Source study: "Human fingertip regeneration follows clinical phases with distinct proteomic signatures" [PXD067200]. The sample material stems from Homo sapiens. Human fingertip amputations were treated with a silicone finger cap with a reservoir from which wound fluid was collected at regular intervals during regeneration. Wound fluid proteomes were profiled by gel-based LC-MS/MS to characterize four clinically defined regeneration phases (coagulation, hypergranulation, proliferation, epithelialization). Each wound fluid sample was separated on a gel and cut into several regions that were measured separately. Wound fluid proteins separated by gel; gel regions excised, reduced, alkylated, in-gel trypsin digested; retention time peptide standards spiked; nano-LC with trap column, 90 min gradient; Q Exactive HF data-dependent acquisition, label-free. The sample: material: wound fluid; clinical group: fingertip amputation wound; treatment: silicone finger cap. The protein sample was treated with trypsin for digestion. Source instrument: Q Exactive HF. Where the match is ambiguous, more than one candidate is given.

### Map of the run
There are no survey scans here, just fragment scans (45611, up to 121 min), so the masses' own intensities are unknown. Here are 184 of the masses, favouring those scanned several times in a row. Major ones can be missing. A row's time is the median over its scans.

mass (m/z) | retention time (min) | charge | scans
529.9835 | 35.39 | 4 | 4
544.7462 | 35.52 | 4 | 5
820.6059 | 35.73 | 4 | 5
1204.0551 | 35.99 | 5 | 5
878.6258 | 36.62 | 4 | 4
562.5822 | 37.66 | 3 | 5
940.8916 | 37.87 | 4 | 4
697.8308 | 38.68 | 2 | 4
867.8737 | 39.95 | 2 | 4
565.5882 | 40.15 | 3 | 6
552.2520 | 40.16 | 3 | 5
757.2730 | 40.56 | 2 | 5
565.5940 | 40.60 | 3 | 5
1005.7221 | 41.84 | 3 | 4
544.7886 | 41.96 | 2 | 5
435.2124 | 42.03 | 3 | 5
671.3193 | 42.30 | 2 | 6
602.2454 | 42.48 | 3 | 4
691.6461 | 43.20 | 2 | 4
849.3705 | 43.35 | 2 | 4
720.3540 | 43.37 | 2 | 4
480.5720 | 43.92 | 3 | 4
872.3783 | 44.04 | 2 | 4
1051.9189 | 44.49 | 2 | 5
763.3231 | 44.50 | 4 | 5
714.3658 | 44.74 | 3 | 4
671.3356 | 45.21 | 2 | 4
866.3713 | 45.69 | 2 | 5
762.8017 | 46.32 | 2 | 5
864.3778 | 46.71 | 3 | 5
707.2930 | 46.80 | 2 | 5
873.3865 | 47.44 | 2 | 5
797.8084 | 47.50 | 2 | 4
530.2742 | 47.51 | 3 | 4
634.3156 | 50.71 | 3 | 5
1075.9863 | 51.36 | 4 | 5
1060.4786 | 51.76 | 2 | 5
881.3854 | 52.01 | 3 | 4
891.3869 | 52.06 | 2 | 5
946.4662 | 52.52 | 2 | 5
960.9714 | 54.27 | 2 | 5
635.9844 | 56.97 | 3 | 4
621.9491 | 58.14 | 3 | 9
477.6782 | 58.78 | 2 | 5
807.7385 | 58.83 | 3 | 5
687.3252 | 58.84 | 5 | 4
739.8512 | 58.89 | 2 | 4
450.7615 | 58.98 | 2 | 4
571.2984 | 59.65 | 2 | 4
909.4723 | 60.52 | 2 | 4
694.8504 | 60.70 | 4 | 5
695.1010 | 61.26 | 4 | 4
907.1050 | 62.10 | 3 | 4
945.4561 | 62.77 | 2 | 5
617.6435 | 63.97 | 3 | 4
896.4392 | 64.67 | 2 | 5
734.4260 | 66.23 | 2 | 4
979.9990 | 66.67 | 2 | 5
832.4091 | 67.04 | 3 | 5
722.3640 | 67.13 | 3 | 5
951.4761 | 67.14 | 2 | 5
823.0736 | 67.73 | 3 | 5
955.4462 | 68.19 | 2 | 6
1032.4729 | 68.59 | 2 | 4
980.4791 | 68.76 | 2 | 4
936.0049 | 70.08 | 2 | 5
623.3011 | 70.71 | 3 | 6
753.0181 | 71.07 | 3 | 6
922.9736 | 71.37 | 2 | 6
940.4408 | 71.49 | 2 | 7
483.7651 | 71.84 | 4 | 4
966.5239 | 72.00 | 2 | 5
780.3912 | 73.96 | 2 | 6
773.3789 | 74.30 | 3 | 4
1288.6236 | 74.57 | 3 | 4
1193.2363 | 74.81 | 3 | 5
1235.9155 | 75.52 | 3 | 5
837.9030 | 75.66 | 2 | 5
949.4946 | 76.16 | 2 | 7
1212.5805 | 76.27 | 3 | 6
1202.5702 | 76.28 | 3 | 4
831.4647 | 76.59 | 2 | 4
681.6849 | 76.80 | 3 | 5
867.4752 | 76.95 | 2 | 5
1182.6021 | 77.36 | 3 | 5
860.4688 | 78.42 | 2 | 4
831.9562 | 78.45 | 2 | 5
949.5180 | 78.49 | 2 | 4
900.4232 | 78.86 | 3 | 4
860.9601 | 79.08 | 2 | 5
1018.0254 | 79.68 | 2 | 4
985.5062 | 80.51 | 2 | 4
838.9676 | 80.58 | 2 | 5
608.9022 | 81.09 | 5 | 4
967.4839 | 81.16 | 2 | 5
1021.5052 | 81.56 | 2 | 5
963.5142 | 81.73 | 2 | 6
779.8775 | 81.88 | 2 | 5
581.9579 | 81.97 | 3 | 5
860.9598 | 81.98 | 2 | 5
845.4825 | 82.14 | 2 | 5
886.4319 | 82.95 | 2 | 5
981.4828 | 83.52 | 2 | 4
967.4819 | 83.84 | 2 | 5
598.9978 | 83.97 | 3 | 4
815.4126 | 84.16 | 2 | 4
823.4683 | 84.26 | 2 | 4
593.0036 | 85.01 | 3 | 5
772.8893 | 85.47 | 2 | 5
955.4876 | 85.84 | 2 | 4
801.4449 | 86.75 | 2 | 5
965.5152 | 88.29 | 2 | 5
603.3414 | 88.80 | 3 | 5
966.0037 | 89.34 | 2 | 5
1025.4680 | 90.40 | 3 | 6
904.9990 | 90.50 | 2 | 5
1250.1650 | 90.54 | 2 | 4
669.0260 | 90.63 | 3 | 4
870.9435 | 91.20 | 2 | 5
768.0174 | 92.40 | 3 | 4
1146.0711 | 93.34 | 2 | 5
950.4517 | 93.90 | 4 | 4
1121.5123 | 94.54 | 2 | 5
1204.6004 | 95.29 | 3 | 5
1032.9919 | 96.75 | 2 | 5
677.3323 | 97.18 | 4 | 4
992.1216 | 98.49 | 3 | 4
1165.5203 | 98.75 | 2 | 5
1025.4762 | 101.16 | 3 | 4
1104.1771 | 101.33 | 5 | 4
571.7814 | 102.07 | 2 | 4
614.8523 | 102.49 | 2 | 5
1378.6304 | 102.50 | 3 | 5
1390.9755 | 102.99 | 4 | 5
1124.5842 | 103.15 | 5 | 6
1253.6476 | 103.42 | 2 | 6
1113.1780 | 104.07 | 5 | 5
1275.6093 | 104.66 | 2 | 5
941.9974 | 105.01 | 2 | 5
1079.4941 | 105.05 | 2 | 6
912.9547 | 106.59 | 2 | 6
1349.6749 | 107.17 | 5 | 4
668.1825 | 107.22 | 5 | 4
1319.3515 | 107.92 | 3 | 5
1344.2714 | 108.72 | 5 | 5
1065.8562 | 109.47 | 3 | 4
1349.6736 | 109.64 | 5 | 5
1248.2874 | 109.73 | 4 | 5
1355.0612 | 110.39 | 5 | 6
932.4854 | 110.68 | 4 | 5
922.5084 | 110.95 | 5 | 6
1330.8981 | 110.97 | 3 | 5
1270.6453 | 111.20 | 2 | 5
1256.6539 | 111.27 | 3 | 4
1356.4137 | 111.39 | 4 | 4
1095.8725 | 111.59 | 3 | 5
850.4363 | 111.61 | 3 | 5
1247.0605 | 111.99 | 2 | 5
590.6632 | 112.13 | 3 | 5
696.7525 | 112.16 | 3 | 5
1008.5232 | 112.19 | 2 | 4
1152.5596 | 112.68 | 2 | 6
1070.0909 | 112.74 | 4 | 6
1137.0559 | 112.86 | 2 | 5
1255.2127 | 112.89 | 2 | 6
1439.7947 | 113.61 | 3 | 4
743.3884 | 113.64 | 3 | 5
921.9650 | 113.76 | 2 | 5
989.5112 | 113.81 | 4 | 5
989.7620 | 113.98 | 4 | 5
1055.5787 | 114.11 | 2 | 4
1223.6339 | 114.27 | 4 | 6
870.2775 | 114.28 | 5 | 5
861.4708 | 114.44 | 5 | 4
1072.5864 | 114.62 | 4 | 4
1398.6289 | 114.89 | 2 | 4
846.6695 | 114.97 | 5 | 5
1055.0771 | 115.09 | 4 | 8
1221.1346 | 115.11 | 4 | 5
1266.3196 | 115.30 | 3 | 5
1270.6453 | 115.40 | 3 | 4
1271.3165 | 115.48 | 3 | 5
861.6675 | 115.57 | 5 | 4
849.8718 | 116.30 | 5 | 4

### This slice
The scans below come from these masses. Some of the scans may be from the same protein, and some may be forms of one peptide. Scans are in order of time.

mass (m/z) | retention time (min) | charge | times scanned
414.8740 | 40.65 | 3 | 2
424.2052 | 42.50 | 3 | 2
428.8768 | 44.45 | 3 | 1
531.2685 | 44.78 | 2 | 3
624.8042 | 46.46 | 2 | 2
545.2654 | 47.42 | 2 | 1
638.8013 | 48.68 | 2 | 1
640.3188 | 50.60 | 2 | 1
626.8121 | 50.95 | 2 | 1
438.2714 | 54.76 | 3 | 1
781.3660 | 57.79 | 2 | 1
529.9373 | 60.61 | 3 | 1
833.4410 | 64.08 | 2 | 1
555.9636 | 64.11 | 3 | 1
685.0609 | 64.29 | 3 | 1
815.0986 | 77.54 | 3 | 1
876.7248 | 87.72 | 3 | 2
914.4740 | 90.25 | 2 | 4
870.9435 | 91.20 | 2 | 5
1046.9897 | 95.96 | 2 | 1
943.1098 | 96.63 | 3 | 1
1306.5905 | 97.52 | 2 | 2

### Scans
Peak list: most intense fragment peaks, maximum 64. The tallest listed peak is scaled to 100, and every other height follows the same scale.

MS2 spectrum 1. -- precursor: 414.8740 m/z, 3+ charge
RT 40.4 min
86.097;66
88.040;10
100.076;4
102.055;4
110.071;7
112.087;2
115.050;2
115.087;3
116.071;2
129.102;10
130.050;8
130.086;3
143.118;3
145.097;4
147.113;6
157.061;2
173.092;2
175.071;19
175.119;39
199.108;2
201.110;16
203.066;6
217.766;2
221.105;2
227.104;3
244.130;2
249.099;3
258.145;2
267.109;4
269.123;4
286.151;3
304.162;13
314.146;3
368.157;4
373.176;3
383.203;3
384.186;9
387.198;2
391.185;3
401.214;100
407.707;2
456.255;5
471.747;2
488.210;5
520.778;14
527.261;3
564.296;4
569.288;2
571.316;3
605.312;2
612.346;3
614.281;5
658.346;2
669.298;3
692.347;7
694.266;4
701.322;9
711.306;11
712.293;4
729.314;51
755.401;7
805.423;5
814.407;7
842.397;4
Marked peaks: y1 +R (175.119) | y2 +E (304.162) | y3 +P (401.214) | y3++ (201.110) | y5 +GI (571.316) | y6 +S (658.346) | y7 +P (755.401) | y8++ +R (456.255) | y9++ +E (520.778) | y10++ +S (564.296) | b2 +DS (203.066) | b4 +ER (488.210) | b7 +PSG (729.314) | b8 +I (842.397) | y2-H2O (286.151) | y3-H2O (383.203) | y3-NH3 (384.186) | b7-H2O (711.306) | b7-NH3 (712.293) | a1 (88.040) | a2 (175.071) | a7 (701.322) | a8 (814.407) | int. PE-CO (199.108) | int. PE (227.104) | int. SGI (258.145) | immonium L/I (86.097) | immonium E (102.055) | immonium R-NH3 (112.087)
Assignment: DSERPSGIPER, high, 99%
From: Immunoglobulin lambda variable 3-25 (IGLV3-25, P01717) (or a close relative)

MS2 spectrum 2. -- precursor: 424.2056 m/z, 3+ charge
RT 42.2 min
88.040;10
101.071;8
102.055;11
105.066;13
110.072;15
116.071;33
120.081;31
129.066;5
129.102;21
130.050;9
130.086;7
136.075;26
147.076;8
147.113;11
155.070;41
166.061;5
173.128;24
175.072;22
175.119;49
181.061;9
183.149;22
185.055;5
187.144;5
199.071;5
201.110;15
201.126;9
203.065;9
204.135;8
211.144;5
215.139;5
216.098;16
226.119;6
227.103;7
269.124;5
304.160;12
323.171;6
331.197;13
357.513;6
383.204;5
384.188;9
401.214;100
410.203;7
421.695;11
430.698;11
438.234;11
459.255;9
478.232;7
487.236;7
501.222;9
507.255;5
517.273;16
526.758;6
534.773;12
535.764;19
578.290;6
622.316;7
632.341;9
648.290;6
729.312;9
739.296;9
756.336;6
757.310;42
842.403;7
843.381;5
Relative to scan 1, the neutral mass is about 27.99 Da heavier. Shared peaks include scan 1's b2, y1, y2, y3 and y3++. Shifted by that mass, divided by the ion's charge: scan 1's b7 to 757.310, y9++ to 534.773, y10++ to 578.290.
Marked peaks: y1 +R (175.119) | y2 +E (304.160) | y3 +P (401.214) | y3++ (201.110) | y9++ (534.773) | y10++ +S (578.290) | b2 +DS (203.065) | b7 (757.310) | y3-H2O (383.204) | y3-NH3 (384.188) | b2-H2O (185.055) | b7-H2O (739.296) | a1 (88.040) | a2 (175.072) | a7 (729.312) | immonium E (102.055)
Assignment: DSERPS[Formyl]GIPER, fairly high, 85% or something unlisted, very low, 15%
From: Immunoglobulin lambda variable 3-25 (IGLV3-25, P01717) (or a close relative)

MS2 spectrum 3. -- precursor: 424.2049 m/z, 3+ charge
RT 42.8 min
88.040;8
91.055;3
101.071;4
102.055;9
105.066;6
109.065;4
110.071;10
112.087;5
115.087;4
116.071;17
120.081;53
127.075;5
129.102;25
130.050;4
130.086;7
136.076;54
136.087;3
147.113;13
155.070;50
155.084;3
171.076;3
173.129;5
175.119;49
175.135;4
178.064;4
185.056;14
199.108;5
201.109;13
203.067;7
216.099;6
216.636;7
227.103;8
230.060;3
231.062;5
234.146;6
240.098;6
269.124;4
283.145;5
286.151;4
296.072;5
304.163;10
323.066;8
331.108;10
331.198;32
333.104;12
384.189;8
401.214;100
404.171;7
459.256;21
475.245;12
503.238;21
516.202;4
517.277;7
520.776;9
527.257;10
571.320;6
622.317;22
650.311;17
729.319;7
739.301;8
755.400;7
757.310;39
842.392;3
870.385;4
The same precursor as scan 2. A modification may sit on another residue here, which would move the fragments between the two sites. Recurring here: that scan's b7, y1, y2, y3 and y3++.
Marked peaks: y1 +R (175.119) | y2 +E (304.163) | y3 +P (401.214) | y3++ (201.109) | y5 +GI (571.320) | y7 +PS (755.400) | y9++ +ER (520.776) | b2 +DS[Formyl] (231.062) | b4 +ER (516.202) | b7 +PSG (757.310) | b8 +I (870.385) | y2-H2O (286.151) | y3-NH3 (384.189) | b7-H2O (739.301) | a1 (88.040) | a2 (203.067) | a7 (729.319) | immonium E (102.055) | immonium R-NH3 (112.087)
Assignment: DS[Formyl]ERPSGIPER, medium, 70% or [Formyl]-DSERPSGIPER, very low, 15% or something unlisted, very low, 15%
From: Immunoglobulin lambda variable 3-25 (IGLV3-25, P01717) (or a close relative)

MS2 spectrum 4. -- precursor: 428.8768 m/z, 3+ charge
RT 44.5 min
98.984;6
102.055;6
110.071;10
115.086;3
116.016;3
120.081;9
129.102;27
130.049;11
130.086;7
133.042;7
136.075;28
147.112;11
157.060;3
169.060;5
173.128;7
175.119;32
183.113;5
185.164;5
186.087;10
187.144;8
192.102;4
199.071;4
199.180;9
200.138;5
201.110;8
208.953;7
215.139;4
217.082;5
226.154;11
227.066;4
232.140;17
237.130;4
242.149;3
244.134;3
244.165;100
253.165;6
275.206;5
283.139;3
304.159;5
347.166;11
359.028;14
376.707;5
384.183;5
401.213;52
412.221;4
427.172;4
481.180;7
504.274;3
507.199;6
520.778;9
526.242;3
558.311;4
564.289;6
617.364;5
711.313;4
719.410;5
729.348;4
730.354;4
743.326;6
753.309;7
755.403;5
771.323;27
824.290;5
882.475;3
Compared with scan 1, the neutral mass is about 42.01 Da heavier. The peaks in common include that scan's y1, y2, y3, y3++, y7, y9++ and y10++. Shifted by that mass: scan 1's b7 to 771.323.
Marked peaks: y1 +R (175.119) | y2 +E (304.159) | y3 +P (401.213) | y3++ (201.110) | y7 (755.403) | y9++ +ER (520.778) | y10++ +S (564.289) | b7 (771.323) | y3-NH3 (384.183) | y3-H2O++ (192.102) | b2-H2O (227.066) | b7-H2O (753.309) | a1 (130.049) | a2 (217.082) | a7 (743.326) | immonium E (102.055)
Assignment: [Acetyl]-DSERPSGIPER, fairly high, 85% or something unlisted, very low, 15%
From: Immunoglobulin lambda variable 3-25 (IGLV3-25, P01717) (or a close relative)

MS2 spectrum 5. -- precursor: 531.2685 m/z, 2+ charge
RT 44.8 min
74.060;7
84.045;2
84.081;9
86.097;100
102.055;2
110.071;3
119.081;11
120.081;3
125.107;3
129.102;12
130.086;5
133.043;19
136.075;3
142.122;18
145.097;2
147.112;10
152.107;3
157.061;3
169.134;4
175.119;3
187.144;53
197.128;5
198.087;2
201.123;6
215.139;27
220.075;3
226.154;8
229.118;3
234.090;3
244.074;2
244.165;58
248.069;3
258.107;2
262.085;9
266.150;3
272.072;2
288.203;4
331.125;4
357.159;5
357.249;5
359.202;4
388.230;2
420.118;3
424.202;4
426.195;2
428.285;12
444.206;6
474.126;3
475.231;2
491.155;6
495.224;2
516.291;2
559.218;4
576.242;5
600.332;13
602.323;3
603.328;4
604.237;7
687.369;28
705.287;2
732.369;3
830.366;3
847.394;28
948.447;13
Marked peaks: y1 +K (147.112) | y2 +P (244.165) | y3 +L (357.249) | y4 +A (428.285) | y6 +GD (600.332) | y7 +S (687.369) | y8 +C[Carbamidomethyl] (847.394) | y8++ (424.202) | y9 +T (948.447) | b2 +IT (215.139) | b7 (705.287) | y1-H2O (129.102) | y1-NH3 (130.086) | y2-H2O (226.154) | y8-NH3 (830.366) | b2-H2O (197.128) | b3-H2O (357.159) | a2 (187.144) | int. C[Carbamidomethyl]S-CO (220.075) | int. TC[Carbamidomethyl]-CO (234.090) | int. TC[Carbamidomethyl]-H2O (244.074) | int. C[Carbamidomethyl]S (248.069) | int. TC[Carbamidomethyl] (262.085) | int. SGDA (331.125) | int. C[Carbamidomethyl]SGD (420.118) | immonium T (74.060) | immonium K-NH3 (84.081) | immonium L/I (86.097) | immonium C(cam) (133.043)
Assignment: ITC[Carbamidomethyl]SGDALPK, high, 99%
From: Immunoglobulin lambda variable 3-25 (IGLV3-25, P01717) (or a close relative)

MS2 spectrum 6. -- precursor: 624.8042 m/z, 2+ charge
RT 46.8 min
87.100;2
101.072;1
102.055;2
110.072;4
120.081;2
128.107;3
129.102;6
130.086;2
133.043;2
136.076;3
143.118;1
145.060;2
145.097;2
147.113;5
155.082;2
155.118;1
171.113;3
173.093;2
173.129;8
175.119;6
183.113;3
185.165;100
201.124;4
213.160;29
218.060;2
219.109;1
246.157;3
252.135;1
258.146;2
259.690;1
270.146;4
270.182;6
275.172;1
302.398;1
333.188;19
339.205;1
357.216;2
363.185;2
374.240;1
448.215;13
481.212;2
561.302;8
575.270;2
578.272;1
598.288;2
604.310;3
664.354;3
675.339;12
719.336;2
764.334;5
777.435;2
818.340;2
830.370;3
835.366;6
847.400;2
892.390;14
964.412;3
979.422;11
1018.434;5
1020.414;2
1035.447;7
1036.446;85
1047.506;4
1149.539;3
Marked peaks: y1 +R (175.119) | y2 +A (246.157) | y3 +S (333.188) | y4 +D (448.215) | y5 +L (561.302) | y6 +N (675.339) | y7 +C[Carbamidomethyl] (835.366) | y8 +G (892.390) | y9 +S (979.422) | y10 +G (1036.446) | y11 +I (1149.539) | y11++ (575.270) | b2 +VI (213.160) | b3 +G (270.182) | b4 +S (357.216) | y7-NH3 (818.340) | y9-H2O++ (481.212) | y10-H2O (1018.434) | b4-H2O (339.205) | a2 (185.165) | int. IG-CO (143.118) | int. GS (145.060) | int. IG (171.113) | int. GC[Carbamidomethyl] (218.060) | int. IGS (258.146) | immonium C(cam) (133.043)
Assignment: VIGSGC[Carbamidomethyl]NLDSAR, high, 99%
From: L-lactate dehydrogenase A chain (LDHA, P00338) (or a close relative)

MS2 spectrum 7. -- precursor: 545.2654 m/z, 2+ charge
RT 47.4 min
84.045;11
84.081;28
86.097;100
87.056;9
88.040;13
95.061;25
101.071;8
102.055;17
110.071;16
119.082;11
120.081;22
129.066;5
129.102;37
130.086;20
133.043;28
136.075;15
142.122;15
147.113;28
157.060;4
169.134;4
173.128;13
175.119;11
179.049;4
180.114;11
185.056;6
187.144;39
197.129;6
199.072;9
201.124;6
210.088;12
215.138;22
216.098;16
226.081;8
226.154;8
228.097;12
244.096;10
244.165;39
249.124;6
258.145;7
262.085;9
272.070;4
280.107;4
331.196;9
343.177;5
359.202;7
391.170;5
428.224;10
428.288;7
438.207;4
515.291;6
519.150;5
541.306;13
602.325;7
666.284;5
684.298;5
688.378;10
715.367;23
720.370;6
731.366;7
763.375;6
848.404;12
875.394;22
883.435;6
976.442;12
Relative to scan 5, the neutral mass is about 27.99 Da heavier. Shared peaks include scan 5's b2, y1, y2 and y4. Shifted by that mass: that scan's y7 to 715.367, y8 to 875.394, y9 to 976.442.
Marked peaks: y1 +K (147.113) | y2 +P (244.165) | y4 +AL (428.288) | y7 +S[Formyl]GD (715.367) | y8 +C[Carbamidomethyl] (875.394) | y9 +T (976.442) | b2 +IT (215.138) | y1-H2O (129.102) | y1-NH3 (130.086) | y2-H2O (226.154) | b2-H2O (197.129) | a2 (187.144) | int. GDA (244.096) | immonium K-NH3 (84.081) | immonium L/I (86.097) | immonium D (88.040) | immonium C(cam) (133.043)
Assignment: ITC[Carbamidomethyl]S[Formyl]GDALPK, fairly high, 85% or something unlisted, very low, 15%
From: Immunoglobulin lambda variable 3-25 (IGLV3-25, P01717) (or a close relative)

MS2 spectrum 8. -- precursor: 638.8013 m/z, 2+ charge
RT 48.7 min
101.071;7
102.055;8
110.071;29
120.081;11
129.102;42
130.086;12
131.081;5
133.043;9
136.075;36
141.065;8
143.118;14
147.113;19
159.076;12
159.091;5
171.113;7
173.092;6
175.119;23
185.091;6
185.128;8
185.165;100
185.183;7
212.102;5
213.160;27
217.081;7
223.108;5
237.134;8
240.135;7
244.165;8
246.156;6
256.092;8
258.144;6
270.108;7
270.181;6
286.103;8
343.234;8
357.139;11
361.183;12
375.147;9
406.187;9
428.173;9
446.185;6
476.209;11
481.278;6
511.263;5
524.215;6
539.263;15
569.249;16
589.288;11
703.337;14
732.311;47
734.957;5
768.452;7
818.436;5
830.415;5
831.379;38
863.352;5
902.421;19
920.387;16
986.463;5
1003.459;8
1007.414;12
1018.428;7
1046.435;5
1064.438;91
Compared with scan 6, the neutral mass is about 27.99 Da heavier. Shared peaks include scan 6's b2, b3, y1 and y2. Moved by the same mass: that scan's y3 to 361.183, y4 to 476.209, y5 to 589.288, y6 to 703.337, y8 to 920.387.
Marked peaks: y1 +R (175.119) | y2 +A (246.156) | y3 +S[Formyl] (361.183) | y4 +D (476.209) | y5 +L (589.288) | y6 +N (703.337) | y8 +GC[Carbamidomethyl] (920.387) | y9 +S (1007.414) | y10 +G (1064.438) | b2 +VI (213.160) | b3 +G (270.181) | y10-H2O (1046.435) | y10-NH3++ (524.215) | a2 (185.165) | int. IGS-H2O (240.135) | int. IGS (258.144) | immonium C(cam) (133.043)
Assignment: VIGSGC[Carbamidomethyl]NLDS[Formyl]AR, fairly high, 90%
From: L-lactate dehydrogenase A chain (LDHA, P00338) (or a close relative)

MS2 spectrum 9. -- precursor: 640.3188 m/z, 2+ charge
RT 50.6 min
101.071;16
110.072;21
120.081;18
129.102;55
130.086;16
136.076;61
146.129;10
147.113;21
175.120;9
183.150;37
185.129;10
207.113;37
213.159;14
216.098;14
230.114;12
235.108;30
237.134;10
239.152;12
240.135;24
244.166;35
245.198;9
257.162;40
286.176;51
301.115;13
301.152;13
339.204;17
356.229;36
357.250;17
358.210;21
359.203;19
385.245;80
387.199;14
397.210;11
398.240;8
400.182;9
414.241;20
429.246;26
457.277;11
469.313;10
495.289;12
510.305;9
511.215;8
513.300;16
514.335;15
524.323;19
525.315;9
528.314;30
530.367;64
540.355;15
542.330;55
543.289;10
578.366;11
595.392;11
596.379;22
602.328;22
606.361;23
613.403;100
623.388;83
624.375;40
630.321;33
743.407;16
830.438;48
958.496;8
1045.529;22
Marked peaks: y1 +R (175.120) | y3 +PS[Formyl] (387.199) | y5 +GV (543.289) | y6 +S (630.321) | y7 +I (743.407) | y8 +S (830.438) | y9 +Q (958.496) | y10 +S (1045.529) | b2 +YA (235.108) | a2 (207.113) | immonium Q (101.071) | immonium Y (136.076)
Assignment: YASQSISGVPS[Formyl]R, medium, 70% or something unlisted, very low, 30%
From: Immunoglobulin kappa variable 6D-21 (IGKV6D-21, A0A0A0MT36) (or a close relative), if the peptide is right

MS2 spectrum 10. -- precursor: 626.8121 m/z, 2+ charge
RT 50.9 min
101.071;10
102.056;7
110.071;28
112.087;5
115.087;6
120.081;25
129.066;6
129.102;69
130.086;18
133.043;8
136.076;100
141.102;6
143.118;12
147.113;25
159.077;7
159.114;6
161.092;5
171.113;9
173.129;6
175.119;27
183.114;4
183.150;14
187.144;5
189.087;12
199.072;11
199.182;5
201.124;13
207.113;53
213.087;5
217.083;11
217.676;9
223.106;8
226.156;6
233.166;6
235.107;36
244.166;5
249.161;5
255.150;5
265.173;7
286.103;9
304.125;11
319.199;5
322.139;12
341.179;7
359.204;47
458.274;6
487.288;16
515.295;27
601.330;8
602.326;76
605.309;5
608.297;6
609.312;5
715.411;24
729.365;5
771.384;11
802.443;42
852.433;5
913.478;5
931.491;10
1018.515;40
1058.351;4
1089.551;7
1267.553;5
Marked peaks: y1 +R (175.119) | y3 +PS (359.204) | y4 +V (458.274) | y5 +G (515.295) | y6 +S (602.326) | y7 +I (715.411) | y8 +S (802.443) | y9 +Q[Deamidated] (931.491) | y10 +S (1018.515) | y11 +A (1089.551) | b2 +YA (235.107) | b3 +S (322.139) | y9-H2O (913.478) | a2 (207.113) | int. AS (159.077) | int. SI-CO (173.129) | int. SI-H2O (183.114) | int. SQ[Deamidated]-CO (189.087) | int. SQ[Deamidated]-H2O (199.072) | int. SI (201.124) | int. SQ[Deamidated] (217.083) | immonium R-NH3 (112.087) | immonium Y (136.076)
Assignment: YASQ[Deamidated]SISGVPSR, high, 99%
From: Immunoglobulin kappa variable 6D-21 (IGKV6D-21, A0A0A0MT36) (or a close relative)

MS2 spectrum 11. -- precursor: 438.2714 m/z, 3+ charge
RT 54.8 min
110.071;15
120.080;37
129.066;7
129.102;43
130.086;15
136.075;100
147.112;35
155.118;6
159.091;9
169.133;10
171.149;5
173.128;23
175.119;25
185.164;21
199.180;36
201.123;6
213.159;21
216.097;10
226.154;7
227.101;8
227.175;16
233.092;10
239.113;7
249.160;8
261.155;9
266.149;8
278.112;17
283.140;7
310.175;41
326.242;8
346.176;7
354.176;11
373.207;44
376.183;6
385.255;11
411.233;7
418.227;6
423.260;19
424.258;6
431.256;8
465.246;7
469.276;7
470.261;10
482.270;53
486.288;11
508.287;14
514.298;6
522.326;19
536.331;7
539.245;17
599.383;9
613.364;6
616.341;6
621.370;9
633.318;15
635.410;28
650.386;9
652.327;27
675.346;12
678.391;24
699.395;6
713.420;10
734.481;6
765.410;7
Marked peaks: y1 +K (147.112) | y2 +Y (310.175) | y3 +I (423.260) | y4 +V (522.326) | y5 +L (635.410) | y6 +V (734.481) | b2 +KP (226.154) | b4 +GQ (411.233) | b5 +A (482.270) | b7 +PV (678.391) | y1-H2O (129.102) | y1-NH3 (130.086) | b3-NH3 (266.149) | b5-NH3 (465.246) | int. PGQ (283.140) | int. LVI (326.242) | int. PGQA (354.176) | immonium Y (136.075)
Assignment: KPGQAPVLVIYK, high, 99%
From: Immunoglobulin lambda variable 3-25 (IGLV3-25, P01717) (or a close relative)

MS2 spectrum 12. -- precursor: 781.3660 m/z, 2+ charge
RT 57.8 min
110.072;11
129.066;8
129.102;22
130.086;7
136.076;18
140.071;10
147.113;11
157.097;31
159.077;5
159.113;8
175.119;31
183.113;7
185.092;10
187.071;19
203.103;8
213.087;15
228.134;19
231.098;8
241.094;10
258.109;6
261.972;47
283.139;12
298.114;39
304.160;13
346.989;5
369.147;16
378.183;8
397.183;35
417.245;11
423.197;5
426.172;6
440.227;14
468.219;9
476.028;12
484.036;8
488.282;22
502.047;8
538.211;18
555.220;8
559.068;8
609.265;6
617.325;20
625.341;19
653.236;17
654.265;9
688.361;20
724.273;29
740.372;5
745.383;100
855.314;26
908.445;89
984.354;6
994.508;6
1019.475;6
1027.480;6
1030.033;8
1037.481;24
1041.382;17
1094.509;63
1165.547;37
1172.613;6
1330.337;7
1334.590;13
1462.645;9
Marked peaks: y1 +R (175.119) | y2 +E (304.160) | y6 (745.383) | y12 (1462.645) | b2 +VG (157.097) | a2 (129.102)
Assignment: VGT[Dehydrated]RC[Carbamidomethyl]C[Carbamidomethyl]TKPESER, very low, 15% or VGTRC[Carbamidomethyl]C[Carbamidomethyl]T[Dehydrated]KPESER, very low, 15% or something unlisted, medium, 70%
From: Albumin (ALB, P02769, Bos taurus), a common contaminant, if the peptide is right

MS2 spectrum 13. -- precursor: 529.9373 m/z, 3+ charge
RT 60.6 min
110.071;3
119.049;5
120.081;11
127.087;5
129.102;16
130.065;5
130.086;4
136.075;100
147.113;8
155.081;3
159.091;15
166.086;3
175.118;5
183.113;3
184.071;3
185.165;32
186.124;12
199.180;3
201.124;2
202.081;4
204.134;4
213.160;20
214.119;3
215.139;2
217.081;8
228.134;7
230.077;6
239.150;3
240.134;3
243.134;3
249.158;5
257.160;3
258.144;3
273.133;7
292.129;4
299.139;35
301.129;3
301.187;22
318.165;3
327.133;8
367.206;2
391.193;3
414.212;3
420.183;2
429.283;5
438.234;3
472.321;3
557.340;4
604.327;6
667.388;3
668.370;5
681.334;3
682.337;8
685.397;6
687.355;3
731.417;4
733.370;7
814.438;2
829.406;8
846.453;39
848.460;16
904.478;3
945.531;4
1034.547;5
Marked peaks: nothing assigned
Assignment: no peptide assigned

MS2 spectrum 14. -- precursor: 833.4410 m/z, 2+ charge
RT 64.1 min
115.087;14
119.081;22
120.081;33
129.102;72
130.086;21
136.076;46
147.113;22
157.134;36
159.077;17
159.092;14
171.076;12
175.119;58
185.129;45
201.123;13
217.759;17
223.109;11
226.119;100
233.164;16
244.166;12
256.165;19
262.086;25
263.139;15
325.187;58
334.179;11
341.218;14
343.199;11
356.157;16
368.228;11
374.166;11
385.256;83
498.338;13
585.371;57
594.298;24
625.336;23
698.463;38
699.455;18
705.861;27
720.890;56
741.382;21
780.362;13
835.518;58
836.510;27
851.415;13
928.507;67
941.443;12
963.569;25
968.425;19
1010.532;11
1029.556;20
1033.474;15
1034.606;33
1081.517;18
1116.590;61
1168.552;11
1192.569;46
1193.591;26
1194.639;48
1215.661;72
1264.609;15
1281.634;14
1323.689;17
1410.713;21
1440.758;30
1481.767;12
Marked peaks: y1 +R (175.119) | y3 +PL (385.256) | y4 +L (498.338) | y5 +S (585.371) | y6 +L (698.463) | y7 +H (835.518) | y8 +Q (963.569) | y9 +A (1034.606) | y10 +C[Carbamidomethyl] (1194.639) | y11 +E (1323.689) | y12 +S (1410.713) | y12++ (705.861) | y13 +A (1481.767) | y13++ (741.382) | b2 +AL (185.129) | b3 +A (256.165) | b4 +S (343.199) | b9 (968.425) | b10 +L (1081.517) | b11 +S (1168.552) | b12 +L (1281.634) | y3-NH3 (368.228) | b4-H2O (325.187) | b12-NH3 (1264.609) | a2 (157.134) | int. AS (159.077) | int. LS (201.123)
Assignment: ALASEC[Carbamidomethyl]AQHLSLPLR, high, 99%
From: Peptidoglycan recognition protein 1 (PGLYRP1, O75594)

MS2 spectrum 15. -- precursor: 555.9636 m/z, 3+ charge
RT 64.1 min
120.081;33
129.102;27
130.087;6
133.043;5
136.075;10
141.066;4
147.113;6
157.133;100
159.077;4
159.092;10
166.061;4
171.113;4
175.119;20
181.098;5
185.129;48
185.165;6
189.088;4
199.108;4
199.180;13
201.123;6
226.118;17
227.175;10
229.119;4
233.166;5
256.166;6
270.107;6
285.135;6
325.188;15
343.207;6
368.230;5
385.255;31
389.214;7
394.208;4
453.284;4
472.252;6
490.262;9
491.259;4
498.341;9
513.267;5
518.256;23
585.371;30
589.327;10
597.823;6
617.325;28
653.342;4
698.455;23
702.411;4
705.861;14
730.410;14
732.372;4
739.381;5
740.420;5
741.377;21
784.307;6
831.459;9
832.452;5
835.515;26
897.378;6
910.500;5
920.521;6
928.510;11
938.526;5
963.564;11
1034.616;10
Same neutral mass as scan 14, at another charge and at about the same time. Shared peaks include scan 14's y4, y5, y6, y7, y8, y9, y12++ and y13++.
Marked peaks: y1 +R (175.119) | y3 +PL (385.255) | y4 +L (498.341) | y5 +S (585.371) | y6 +L (698.455) | y7 +H (835.515) | y8 +Q (963.564) | y9 +A (1034.616) | y10++ +C[Carbamidomethyl] (597.823) | y12++ +SE (705.861) | y13++ +A (741.377) | b2 +AL (185.129) | b3 +A (256.166) | y3-NH3 (368.230) | y11-H2O++ (653.342) | y13-H2O++ (732.372) | b4-H2O (325.188) | a2 (157.133) | int. AS-H2O (141.066) | int. AS (159.077) | int. LS (201.123) | immonium C(cam) (133.043)
Assignment: ALASEC[Carbamidomethyl]AQHLSLPLR, high, 99%
From: Peptidoglycan recognition protein 1 (PGLYRP1, O75594)

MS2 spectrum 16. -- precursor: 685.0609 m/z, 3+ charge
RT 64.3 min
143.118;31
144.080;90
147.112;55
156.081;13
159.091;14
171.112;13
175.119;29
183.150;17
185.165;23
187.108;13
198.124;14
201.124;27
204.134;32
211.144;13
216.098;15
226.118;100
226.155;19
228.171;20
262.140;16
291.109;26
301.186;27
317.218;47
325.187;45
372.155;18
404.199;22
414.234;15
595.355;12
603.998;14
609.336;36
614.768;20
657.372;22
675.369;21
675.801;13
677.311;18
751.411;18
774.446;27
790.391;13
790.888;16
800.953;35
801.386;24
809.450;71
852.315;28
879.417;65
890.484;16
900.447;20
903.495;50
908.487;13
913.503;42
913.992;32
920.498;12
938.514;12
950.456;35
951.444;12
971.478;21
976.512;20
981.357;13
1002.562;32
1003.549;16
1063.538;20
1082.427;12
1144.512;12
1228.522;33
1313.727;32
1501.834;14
Marked peaks: y1 +K (147.112) | y2 +G (204.134) | y3 +L (317.218) | y6 +SRS[Formyl] (675.369) | y7 +V (774.446) | y8 +E (903.495) | y9 +V (1002.562) | y12 +PTL (1313.727) | y12++ (657.372) | y14 +ST (1501.834) | y14++ (751.411) | y15++ +V (800.953) | y17++ +PQ (913.503) | y17+++ (609.336) | b2 +KV (228.171) | b9 (938.514) | y2-NH3 (187.108) | y4-H2O (414.234) | b2-NH3 (211.144) | int. VPQ (325.187)
Assignment: KVPQVSTPTLVEVSRS[Formyl]LGK, low, 55% or KVPQVSTPTLVEVS[Formyl]RSLGK, very low, 35%
From: Albumin (ALB, P02769, Bos taurus), a common contaminant

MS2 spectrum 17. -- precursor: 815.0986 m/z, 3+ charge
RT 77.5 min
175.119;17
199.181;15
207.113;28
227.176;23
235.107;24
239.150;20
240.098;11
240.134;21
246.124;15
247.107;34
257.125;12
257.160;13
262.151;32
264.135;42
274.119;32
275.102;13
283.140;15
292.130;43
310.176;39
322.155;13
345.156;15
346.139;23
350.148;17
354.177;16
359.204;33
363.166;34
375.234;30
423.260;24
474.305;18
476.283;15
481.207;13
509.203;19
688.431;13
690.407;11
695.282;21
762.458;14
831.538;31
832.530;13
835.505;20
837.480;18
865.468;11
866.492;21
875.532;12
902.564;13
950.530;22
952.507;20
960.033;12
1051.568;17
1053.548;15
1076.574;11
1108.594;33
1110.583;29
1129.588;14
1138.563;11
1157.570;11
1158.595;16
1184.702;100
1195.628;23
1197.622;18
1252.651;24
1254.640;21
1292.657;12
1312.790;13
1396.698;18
Marked peaks: y2 +YK (310.176) | y3 +I (423.260) | y7 (831.538) | y8 +A (902.564) | y11 +PGQ (1184.702) | y12 +K (1312.790) | y15++ +YQQ (866.492) | y18++ +AYW (1076.574) | b2 +QY (292.130) | b3 +A (363.166) | b2-H2O (274.119) | b2-NH3 (275.102) | b3-H2O (345.156) | b3-NH3 (346.139) | b4-NH3 (509.203) | b5-NH3 (695.282) | a2 (264.135) | int. GQA (257.125) | int. PGQ (283.140) | int. PGQA (354.177)
Assignment: QYAYWYQQKPGQAPVLVIYK, fairly high, 90%
From: Immunoglobulin lambda variable 3-25 (IGLV3-25, P01717)

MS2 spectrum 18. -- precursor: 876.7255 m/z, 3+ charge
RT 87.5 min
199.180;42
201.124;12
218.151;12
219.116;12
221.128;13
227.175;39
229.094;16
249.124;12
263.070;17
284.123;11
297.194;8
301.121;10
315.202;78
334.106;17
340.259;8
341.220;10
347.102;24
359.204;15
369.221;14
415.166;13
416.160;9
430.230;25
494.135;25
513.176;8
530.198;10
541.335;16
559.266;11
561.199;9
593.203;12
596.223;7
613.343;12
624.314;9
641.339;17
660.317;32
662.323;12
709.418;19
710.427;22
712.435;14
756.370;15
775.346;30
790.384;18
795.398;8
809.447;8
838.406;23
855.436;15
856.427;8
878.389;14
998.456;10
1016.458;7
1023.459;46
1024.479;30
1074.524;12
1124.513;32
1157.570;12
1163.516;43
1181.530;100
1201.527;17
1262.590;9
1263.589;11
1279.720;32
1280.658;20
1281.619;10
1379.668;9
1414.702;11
Marked peaks: y2 +AK (218.151) | y3 +P (315.202) | y4 +D (430.230) | y5 +E (559.266) | y6 +T (660.317) | y7 +D (775.346) | y9 +FT (1023.459) | y10 +T (1124.513) | y11 +G (1181.530) | b2 +LL (227.175) | b3 +N (341.220) | b5 +NW (641.339) | b6 +D (756.370) | b7 +V (855.436) | b10 +C[Carbamidomethyl]AD (1201.527) | y2-NH3 (201.124) | y3-H2O (297.194) | y11-H2O (1163.516) | y12-H2O (1262.590) | b5-NH3 (624.314) | b7-NH3 (838.406) | a2 (199.180) | a5 (613.343) | int. TF-CO (221.128) | int. NN (229.094) | int. TF (249.124) | int. DM[Oxidation] (263.070) | int. DPA (284.123) | int. ADM[Oxidation] (334.106) | int. C[Carbamidomethyl]AD (347.102) | int. C[Carbamidomethyl]ADM[Oxidation] (494.135) | int. NNWD (530.198) | y12-H2O 13C (1263.589)
Assignment: LLNNWDVC[Carbamidomethyl]ADM[Oxidation]VGTFTDTEDPAK, high, 99%
From: Retinol-binding protein 4 (RBP4, P02753)

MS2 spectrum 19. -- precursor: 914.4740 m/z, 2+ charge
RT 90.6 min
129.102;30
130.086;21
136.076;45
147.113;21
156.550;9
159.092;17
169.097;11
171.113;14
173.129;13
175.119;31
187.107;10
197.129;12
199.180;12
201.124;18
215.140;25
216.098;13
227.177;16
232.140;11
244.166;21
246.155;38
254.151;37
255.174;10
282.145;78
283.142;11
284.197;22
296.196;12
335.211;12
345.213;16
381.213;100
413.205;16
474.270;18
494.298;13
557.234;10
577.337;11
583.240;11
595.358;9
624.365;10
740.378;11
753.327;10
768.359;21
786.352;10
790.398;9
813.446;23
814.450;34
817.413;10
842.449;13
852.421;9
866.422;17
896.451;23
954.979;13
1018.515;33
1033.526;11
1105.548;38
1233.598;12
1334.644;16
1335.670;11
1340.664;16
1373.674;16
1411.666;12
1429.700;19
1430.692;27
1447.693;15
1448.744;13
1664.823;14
Marked peaks: y1 +K (147.113) | y2 +P (244.166) | y3 +T (345.213) | y9 (1018.515) | y10 +S (1105.548) | y11 +Q (1233.598) | y12 +T (1334.644) | b3 +GE[Dehydrated]I (282.145) | b4 +V (381.213) | b5 +L (494.298) | y1-H2O (129.102) | y1-NH3 (130.086) | b6-H2O (577.337) | b16-NH3 (1664.823) | a3 (254.151)
Assignment: GE[Dehydrated]IVLTQSPDFQSVTPK, fairly high, 85% or something unlisted, very low, 15%
From: Immunoglobulin kappa variable 6D-21 (IGKV6D-21, A0A0A0MT36) (or a close relative)

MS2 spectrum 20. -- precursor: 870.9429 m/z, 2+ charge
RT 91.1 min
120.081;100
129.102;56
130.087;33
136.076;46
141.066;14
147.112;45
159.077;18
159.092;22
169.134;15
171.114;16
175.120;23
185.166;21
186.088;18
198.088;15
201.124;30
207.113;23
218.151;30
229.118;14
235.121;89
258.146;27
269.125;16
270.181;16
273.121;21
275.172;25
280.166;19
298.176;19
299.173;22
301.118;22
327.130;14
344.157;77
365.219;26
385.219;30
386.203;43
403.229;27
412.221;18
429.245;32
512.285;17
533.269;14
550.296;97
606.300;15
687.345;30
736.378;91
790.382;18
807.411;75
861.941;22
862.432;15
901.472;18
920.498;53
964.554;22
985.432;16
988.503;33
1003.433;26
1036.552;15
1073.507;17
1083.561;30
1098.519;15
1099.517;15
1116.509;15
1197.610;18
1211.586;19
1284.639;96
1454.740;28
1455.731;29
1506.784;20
Marked peaks: y1 +K (147.112) | y2 +Q (275.172) | y3 +Q (403.229) | y4 +F (550.296) | y5 +W (736.378) | y6 +A (807.411) | y7 +L (920.498) | y8 +Y (1083.561) | y9 +N (1197.610) | y10 +S (1284.639) | y12 +GI (1454.740) | b2 +AS (159.077) | b4 +QG (344.157) | y1-H2O (129.102) | y1-NH3 (130.087) | y2-NH3 (258.146) | y3-H2O (385.219) | y3-NH3 (386.203) | y4-NH3 (533.269) | y6-NH3 (790.382) | b2-H2O (141.066) | b3-H2O (269.125) | b4-NH3 (327.130) | precursor-H2O++ (861.941) | precursor-NH3++ (862.432) | int. GI (171.114) | int. QG (186.088) | int. IS (201.124) | int. SQG (273.121) | int. QGI (299.173) | immonium F (120.081) | immonium Y (136.076) | immonium W (159.092) | y12 13C (1455.731)
Assignment: ASQGISNYLAWFQQK, high, 99%
From: Immunoglobulin kappa variable 1-16 (IGKV1-16, P04430)

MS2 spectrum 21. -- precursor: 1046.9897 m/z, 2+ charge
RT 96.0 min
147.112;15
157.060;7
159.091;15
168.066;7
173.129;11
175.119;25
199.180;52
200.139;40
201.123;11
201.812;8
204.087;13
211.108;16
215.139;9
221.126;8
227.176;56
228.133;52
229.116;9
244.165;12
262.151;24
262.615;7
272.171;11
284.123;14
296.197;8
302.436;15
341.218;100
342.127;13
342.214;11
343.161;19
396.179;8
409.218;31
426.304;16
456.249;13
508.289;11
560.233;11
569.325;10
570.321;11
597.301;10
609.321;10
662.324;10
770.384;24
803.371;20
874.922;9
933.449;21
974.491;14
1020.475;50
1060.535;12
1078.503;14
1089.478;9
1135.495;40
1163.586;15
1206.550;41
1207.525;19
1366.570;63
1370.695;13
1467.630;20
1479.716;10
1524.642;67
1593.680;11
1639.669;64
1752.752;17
Marked peaks: y1 +R (175.119) | y2 +S (262.151) | y3 +F (409.218) | y4 +V (508.289) | y6 +S[Formyl]F (770.384) | y7 +Y (933.449) | y8 +S (1020.475) | y9 +D (1135.495) | y10 +A (1206.550) | y11 +C[Carbamidomethyl] (1366.570) | y12 +T (1467.630) | y13 +G (1524.642) | y14 +D (1639.669) | y15 +L (1752.752) | b2 +LL (227.176) | b3 +N (341.218) | b5 +LD (569.325) | b6-NH3 (609.321) | a2 (199.180) | int. LN-CO (200.139) | int. LN (228.133) | int. NLD (343.161)
Assignment: LLNLDGTC[Carbamidomethyl]ADSYS[Formyl]FVFSR, fairly high, 90%
From: Retinol-binding protein 4 (RBP4, P02753)

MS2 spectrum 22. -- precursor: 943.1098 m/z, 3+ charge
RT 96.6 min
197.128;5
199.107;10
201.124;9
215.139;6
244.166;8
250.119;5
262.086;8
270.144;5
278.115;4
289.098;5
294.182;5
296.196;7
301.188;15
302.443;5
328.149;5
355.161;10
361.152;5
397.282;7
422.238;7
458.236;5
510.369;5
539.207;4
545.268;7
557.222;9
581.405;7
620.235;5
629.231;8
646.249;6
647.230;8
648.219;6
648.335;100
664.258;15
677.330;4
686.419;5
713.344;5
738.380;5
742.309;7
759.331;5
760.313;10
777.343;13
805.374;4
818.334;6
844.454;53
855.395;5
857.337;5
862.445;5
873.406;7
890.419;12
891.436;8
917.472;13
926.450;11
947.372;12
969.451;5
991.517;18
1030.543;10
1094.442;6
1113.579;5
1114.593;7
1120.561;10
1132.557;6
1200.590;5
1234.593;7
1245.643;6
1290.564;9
Marked peaks: y2 +FK (294.182) | y3 +Q (422.238) | y5 +PE (648.335) | y7 +PV (844.454) | y8 +F (991.517) | y9 +E (1120.561) | y10 +N (1234.593) | y17++ (969.451) | b6 (664.258) | b7 +L (777.343) | b8 +I (890.419) | b6-H2O (646.249) | b6-NH3 (647.230) | b7-CH4SO (713.344) | b7-H2O (759.331) | b7-NH3 (760.313) | b8-NH3 (873.406) | int. PV (197.128) | int. PT (199.107) | int. M[Oxidation]N (262.086) | int. PTE (328.149) | int. PEQ (355.161) | int. M[Oxidation]NV (361.152) | int. PTEGGD (557.222)
Assignment: SSEM[Oxidation]NVLIPTEGGDFNEFPVPEQFK, fairly high, 90%
From: Adenylyl cyclase-associated protein 1 (CAP1, Q01518)

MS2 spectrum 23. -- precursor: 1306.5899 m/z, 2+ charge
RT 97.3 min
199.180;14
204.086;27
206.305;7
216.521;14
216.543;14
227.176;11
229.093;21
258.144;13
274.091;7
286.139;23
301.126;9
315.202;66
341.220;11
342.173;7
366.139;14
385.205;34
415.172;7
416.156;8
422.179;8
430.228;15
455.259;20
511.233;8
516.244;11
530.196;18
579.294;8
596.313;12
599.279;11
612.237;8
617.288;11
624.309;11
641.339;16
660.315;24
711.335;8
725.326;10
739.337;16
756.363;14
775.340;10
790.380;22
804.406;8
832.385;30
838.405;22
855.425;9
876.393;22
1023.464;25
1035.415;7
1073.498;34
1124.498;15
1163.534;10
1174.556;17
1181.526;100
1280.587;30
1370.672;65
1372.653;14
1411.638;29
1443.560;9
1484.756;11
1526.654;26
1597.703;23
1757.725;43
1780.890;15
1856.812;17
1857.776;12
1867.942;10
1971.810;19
Relative to scan 18, this peptide measures about 15.99 Da lighter. Shared peaks include that scan's b7, y3, y4, y6, y7, y9, y10 and y11.
Marked peaks: y3 +PAK (315.202) | y4 +D (430.228) | y6 +TE (660.315) | y7 +D (775.340) | y8 +T (876.393) | y9 +F (1023.464) | y10 +T (1124.498) | y11 +G (1181.526) | y12 +V (1280.587) | y13 +M (1411.638) | y14 +D (1526.654) | y15 +A (1597.703) | y16 +C[Carbamidomethyl] (1757.725) | y17 +V (1856.812) | y18 +D (1971.810) | b2 +LL (227.176) | b3 +N (341.220) | b4 +N (455.259) | b5 +W (641.339) | b6 +D (756.363) | b7 +V (855.425) | y11-H2O (1163.534) | b5-NH3 (624.309) | b6-NH3 (739.337) | b7-NH3 (838.405) | a2 (199.180) | int. NN (229.093) | int. VGT (258.144) | int. NW (301.126) | int. LNN (342.173) | int. NNW (415.172) | int. NWD (416.156) | int. NNWD (530.196)
Assignment: LLNNWDVC[Carbamidomethyl]ADMVGTFTDTEDPAK, high, 99%
From: Retinol-binding protein 4 (RBP4, P02753)

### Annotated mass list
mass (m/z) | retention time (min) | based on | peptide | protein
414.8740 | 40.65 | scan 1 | DSERPSGIPER | IGLV3-25 (or a close relative)
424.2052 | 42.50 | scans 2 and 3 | DSERPS[Formyl]GIPER | IGLV3-25 (or a close relative)
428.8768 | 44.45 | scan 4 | [Acetyl]-DSERPSGIPER | IGLV3-25 (or a close relative)
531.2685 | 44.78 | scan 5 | ITC[Carbamidomethyl]SGDALPK | IGLV3-25 (or a close relative)
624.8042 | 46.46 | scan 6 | VIGSGC[Carbamidomethyl]NLDSAR | LDHA (or a close relative)
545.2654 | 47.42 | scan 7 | ITC[Carbamidomethyl]S[Formyl]GDALPK | IGLV3-25 (or a close relative)
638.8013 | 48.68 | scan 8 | VIGSGC[Carbamidomethyl]NLDS[Formyl]AR | LDHA (or a close relative)
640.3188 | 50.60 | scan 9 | YASQSISGVPS[Formyl]R (uncertain) | IGKV6D-21 (or a close relative), if the peptide is right
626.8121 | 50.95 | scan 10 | YASQ[Deamidated]SISGVPSR | IGKV6D-21 (or a close relative)
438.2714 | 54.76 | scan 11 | KPGQAPVLVIYK | IGLV3-25 (or a close relative)
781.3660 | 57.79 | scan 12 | VGT[Dehydrated]RC[Carbamidomethyl]C[Carbamidomethyl]TKPESER (only a guess) | ALB of Bos taurus, a contaminant, if the peptide is right
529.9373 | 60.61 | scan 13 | not assigned | -
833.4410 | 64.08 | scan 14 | ALASEC[Carbamidomethyl]AQHLSLPLR | PGLYRP1
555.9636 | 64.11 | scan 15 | ALASEC[Carbamidomethyl]AQHLSLPLR | PGLYRP1
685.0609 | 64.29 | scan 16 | KVPQVSTPTLVEVSRS[Formyl]LGK (site uncertain) | ALB of Bos taurus, a contaminant
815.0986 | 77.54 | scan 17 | QYAYWYQQKPGQAPVLVIYK | IGLV3-25
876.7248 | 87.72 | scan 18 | LLNNWDVC[Carbamidomethyl]ADM[Oxidation]VGTFTDTEDPAK | RBP4
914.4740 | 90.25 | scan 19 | GE[Dehydrated]IVLTQSPDFQSVTPK | IGKV6D-21 (or a close relative)
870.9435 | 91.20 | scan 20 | ASQGISNYLAWFQQK | IGKV1-16
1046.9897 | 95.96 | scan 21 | LLNLDGTC[Carbamidomethyl]ADSYS[Formyl]FVFSR | RBP4
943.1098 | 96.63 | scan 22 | SSEM[Oxidation]NVLIPTEGGDFNEFPVPEQFK | CAP1
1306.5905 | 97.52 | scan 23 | LLNNWDVC[Carbamidomethyl]ADMVGTFTDTEDPAK | RBP4

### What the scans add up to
- Scans 1, 2, 3, 4, 5, 7, 11 and 17: 4 peptides of Immunoglobulin lambda variable 3-25 (IGLV3-25, P01717). These scans cover residues 39-79 of its 112 residues. 3 of the peptides could also come from a close relative.
- Scans 10 and 19: 2 peptides of Immunoglobulin kappa variable 6D-21 (IGKV6D-21, A0A0A0MT36). These scans cover residues 19-35 and 69-80 of its 114 residues. Each could also come from a close relative. Scan 9 may belong here too.
- Scans 18, 21 and 23: 2 peptides of Retinol-binding protein 4 (RBP4, P02753). These scans cover residues 81-103 and 140-157 of its 201 residues.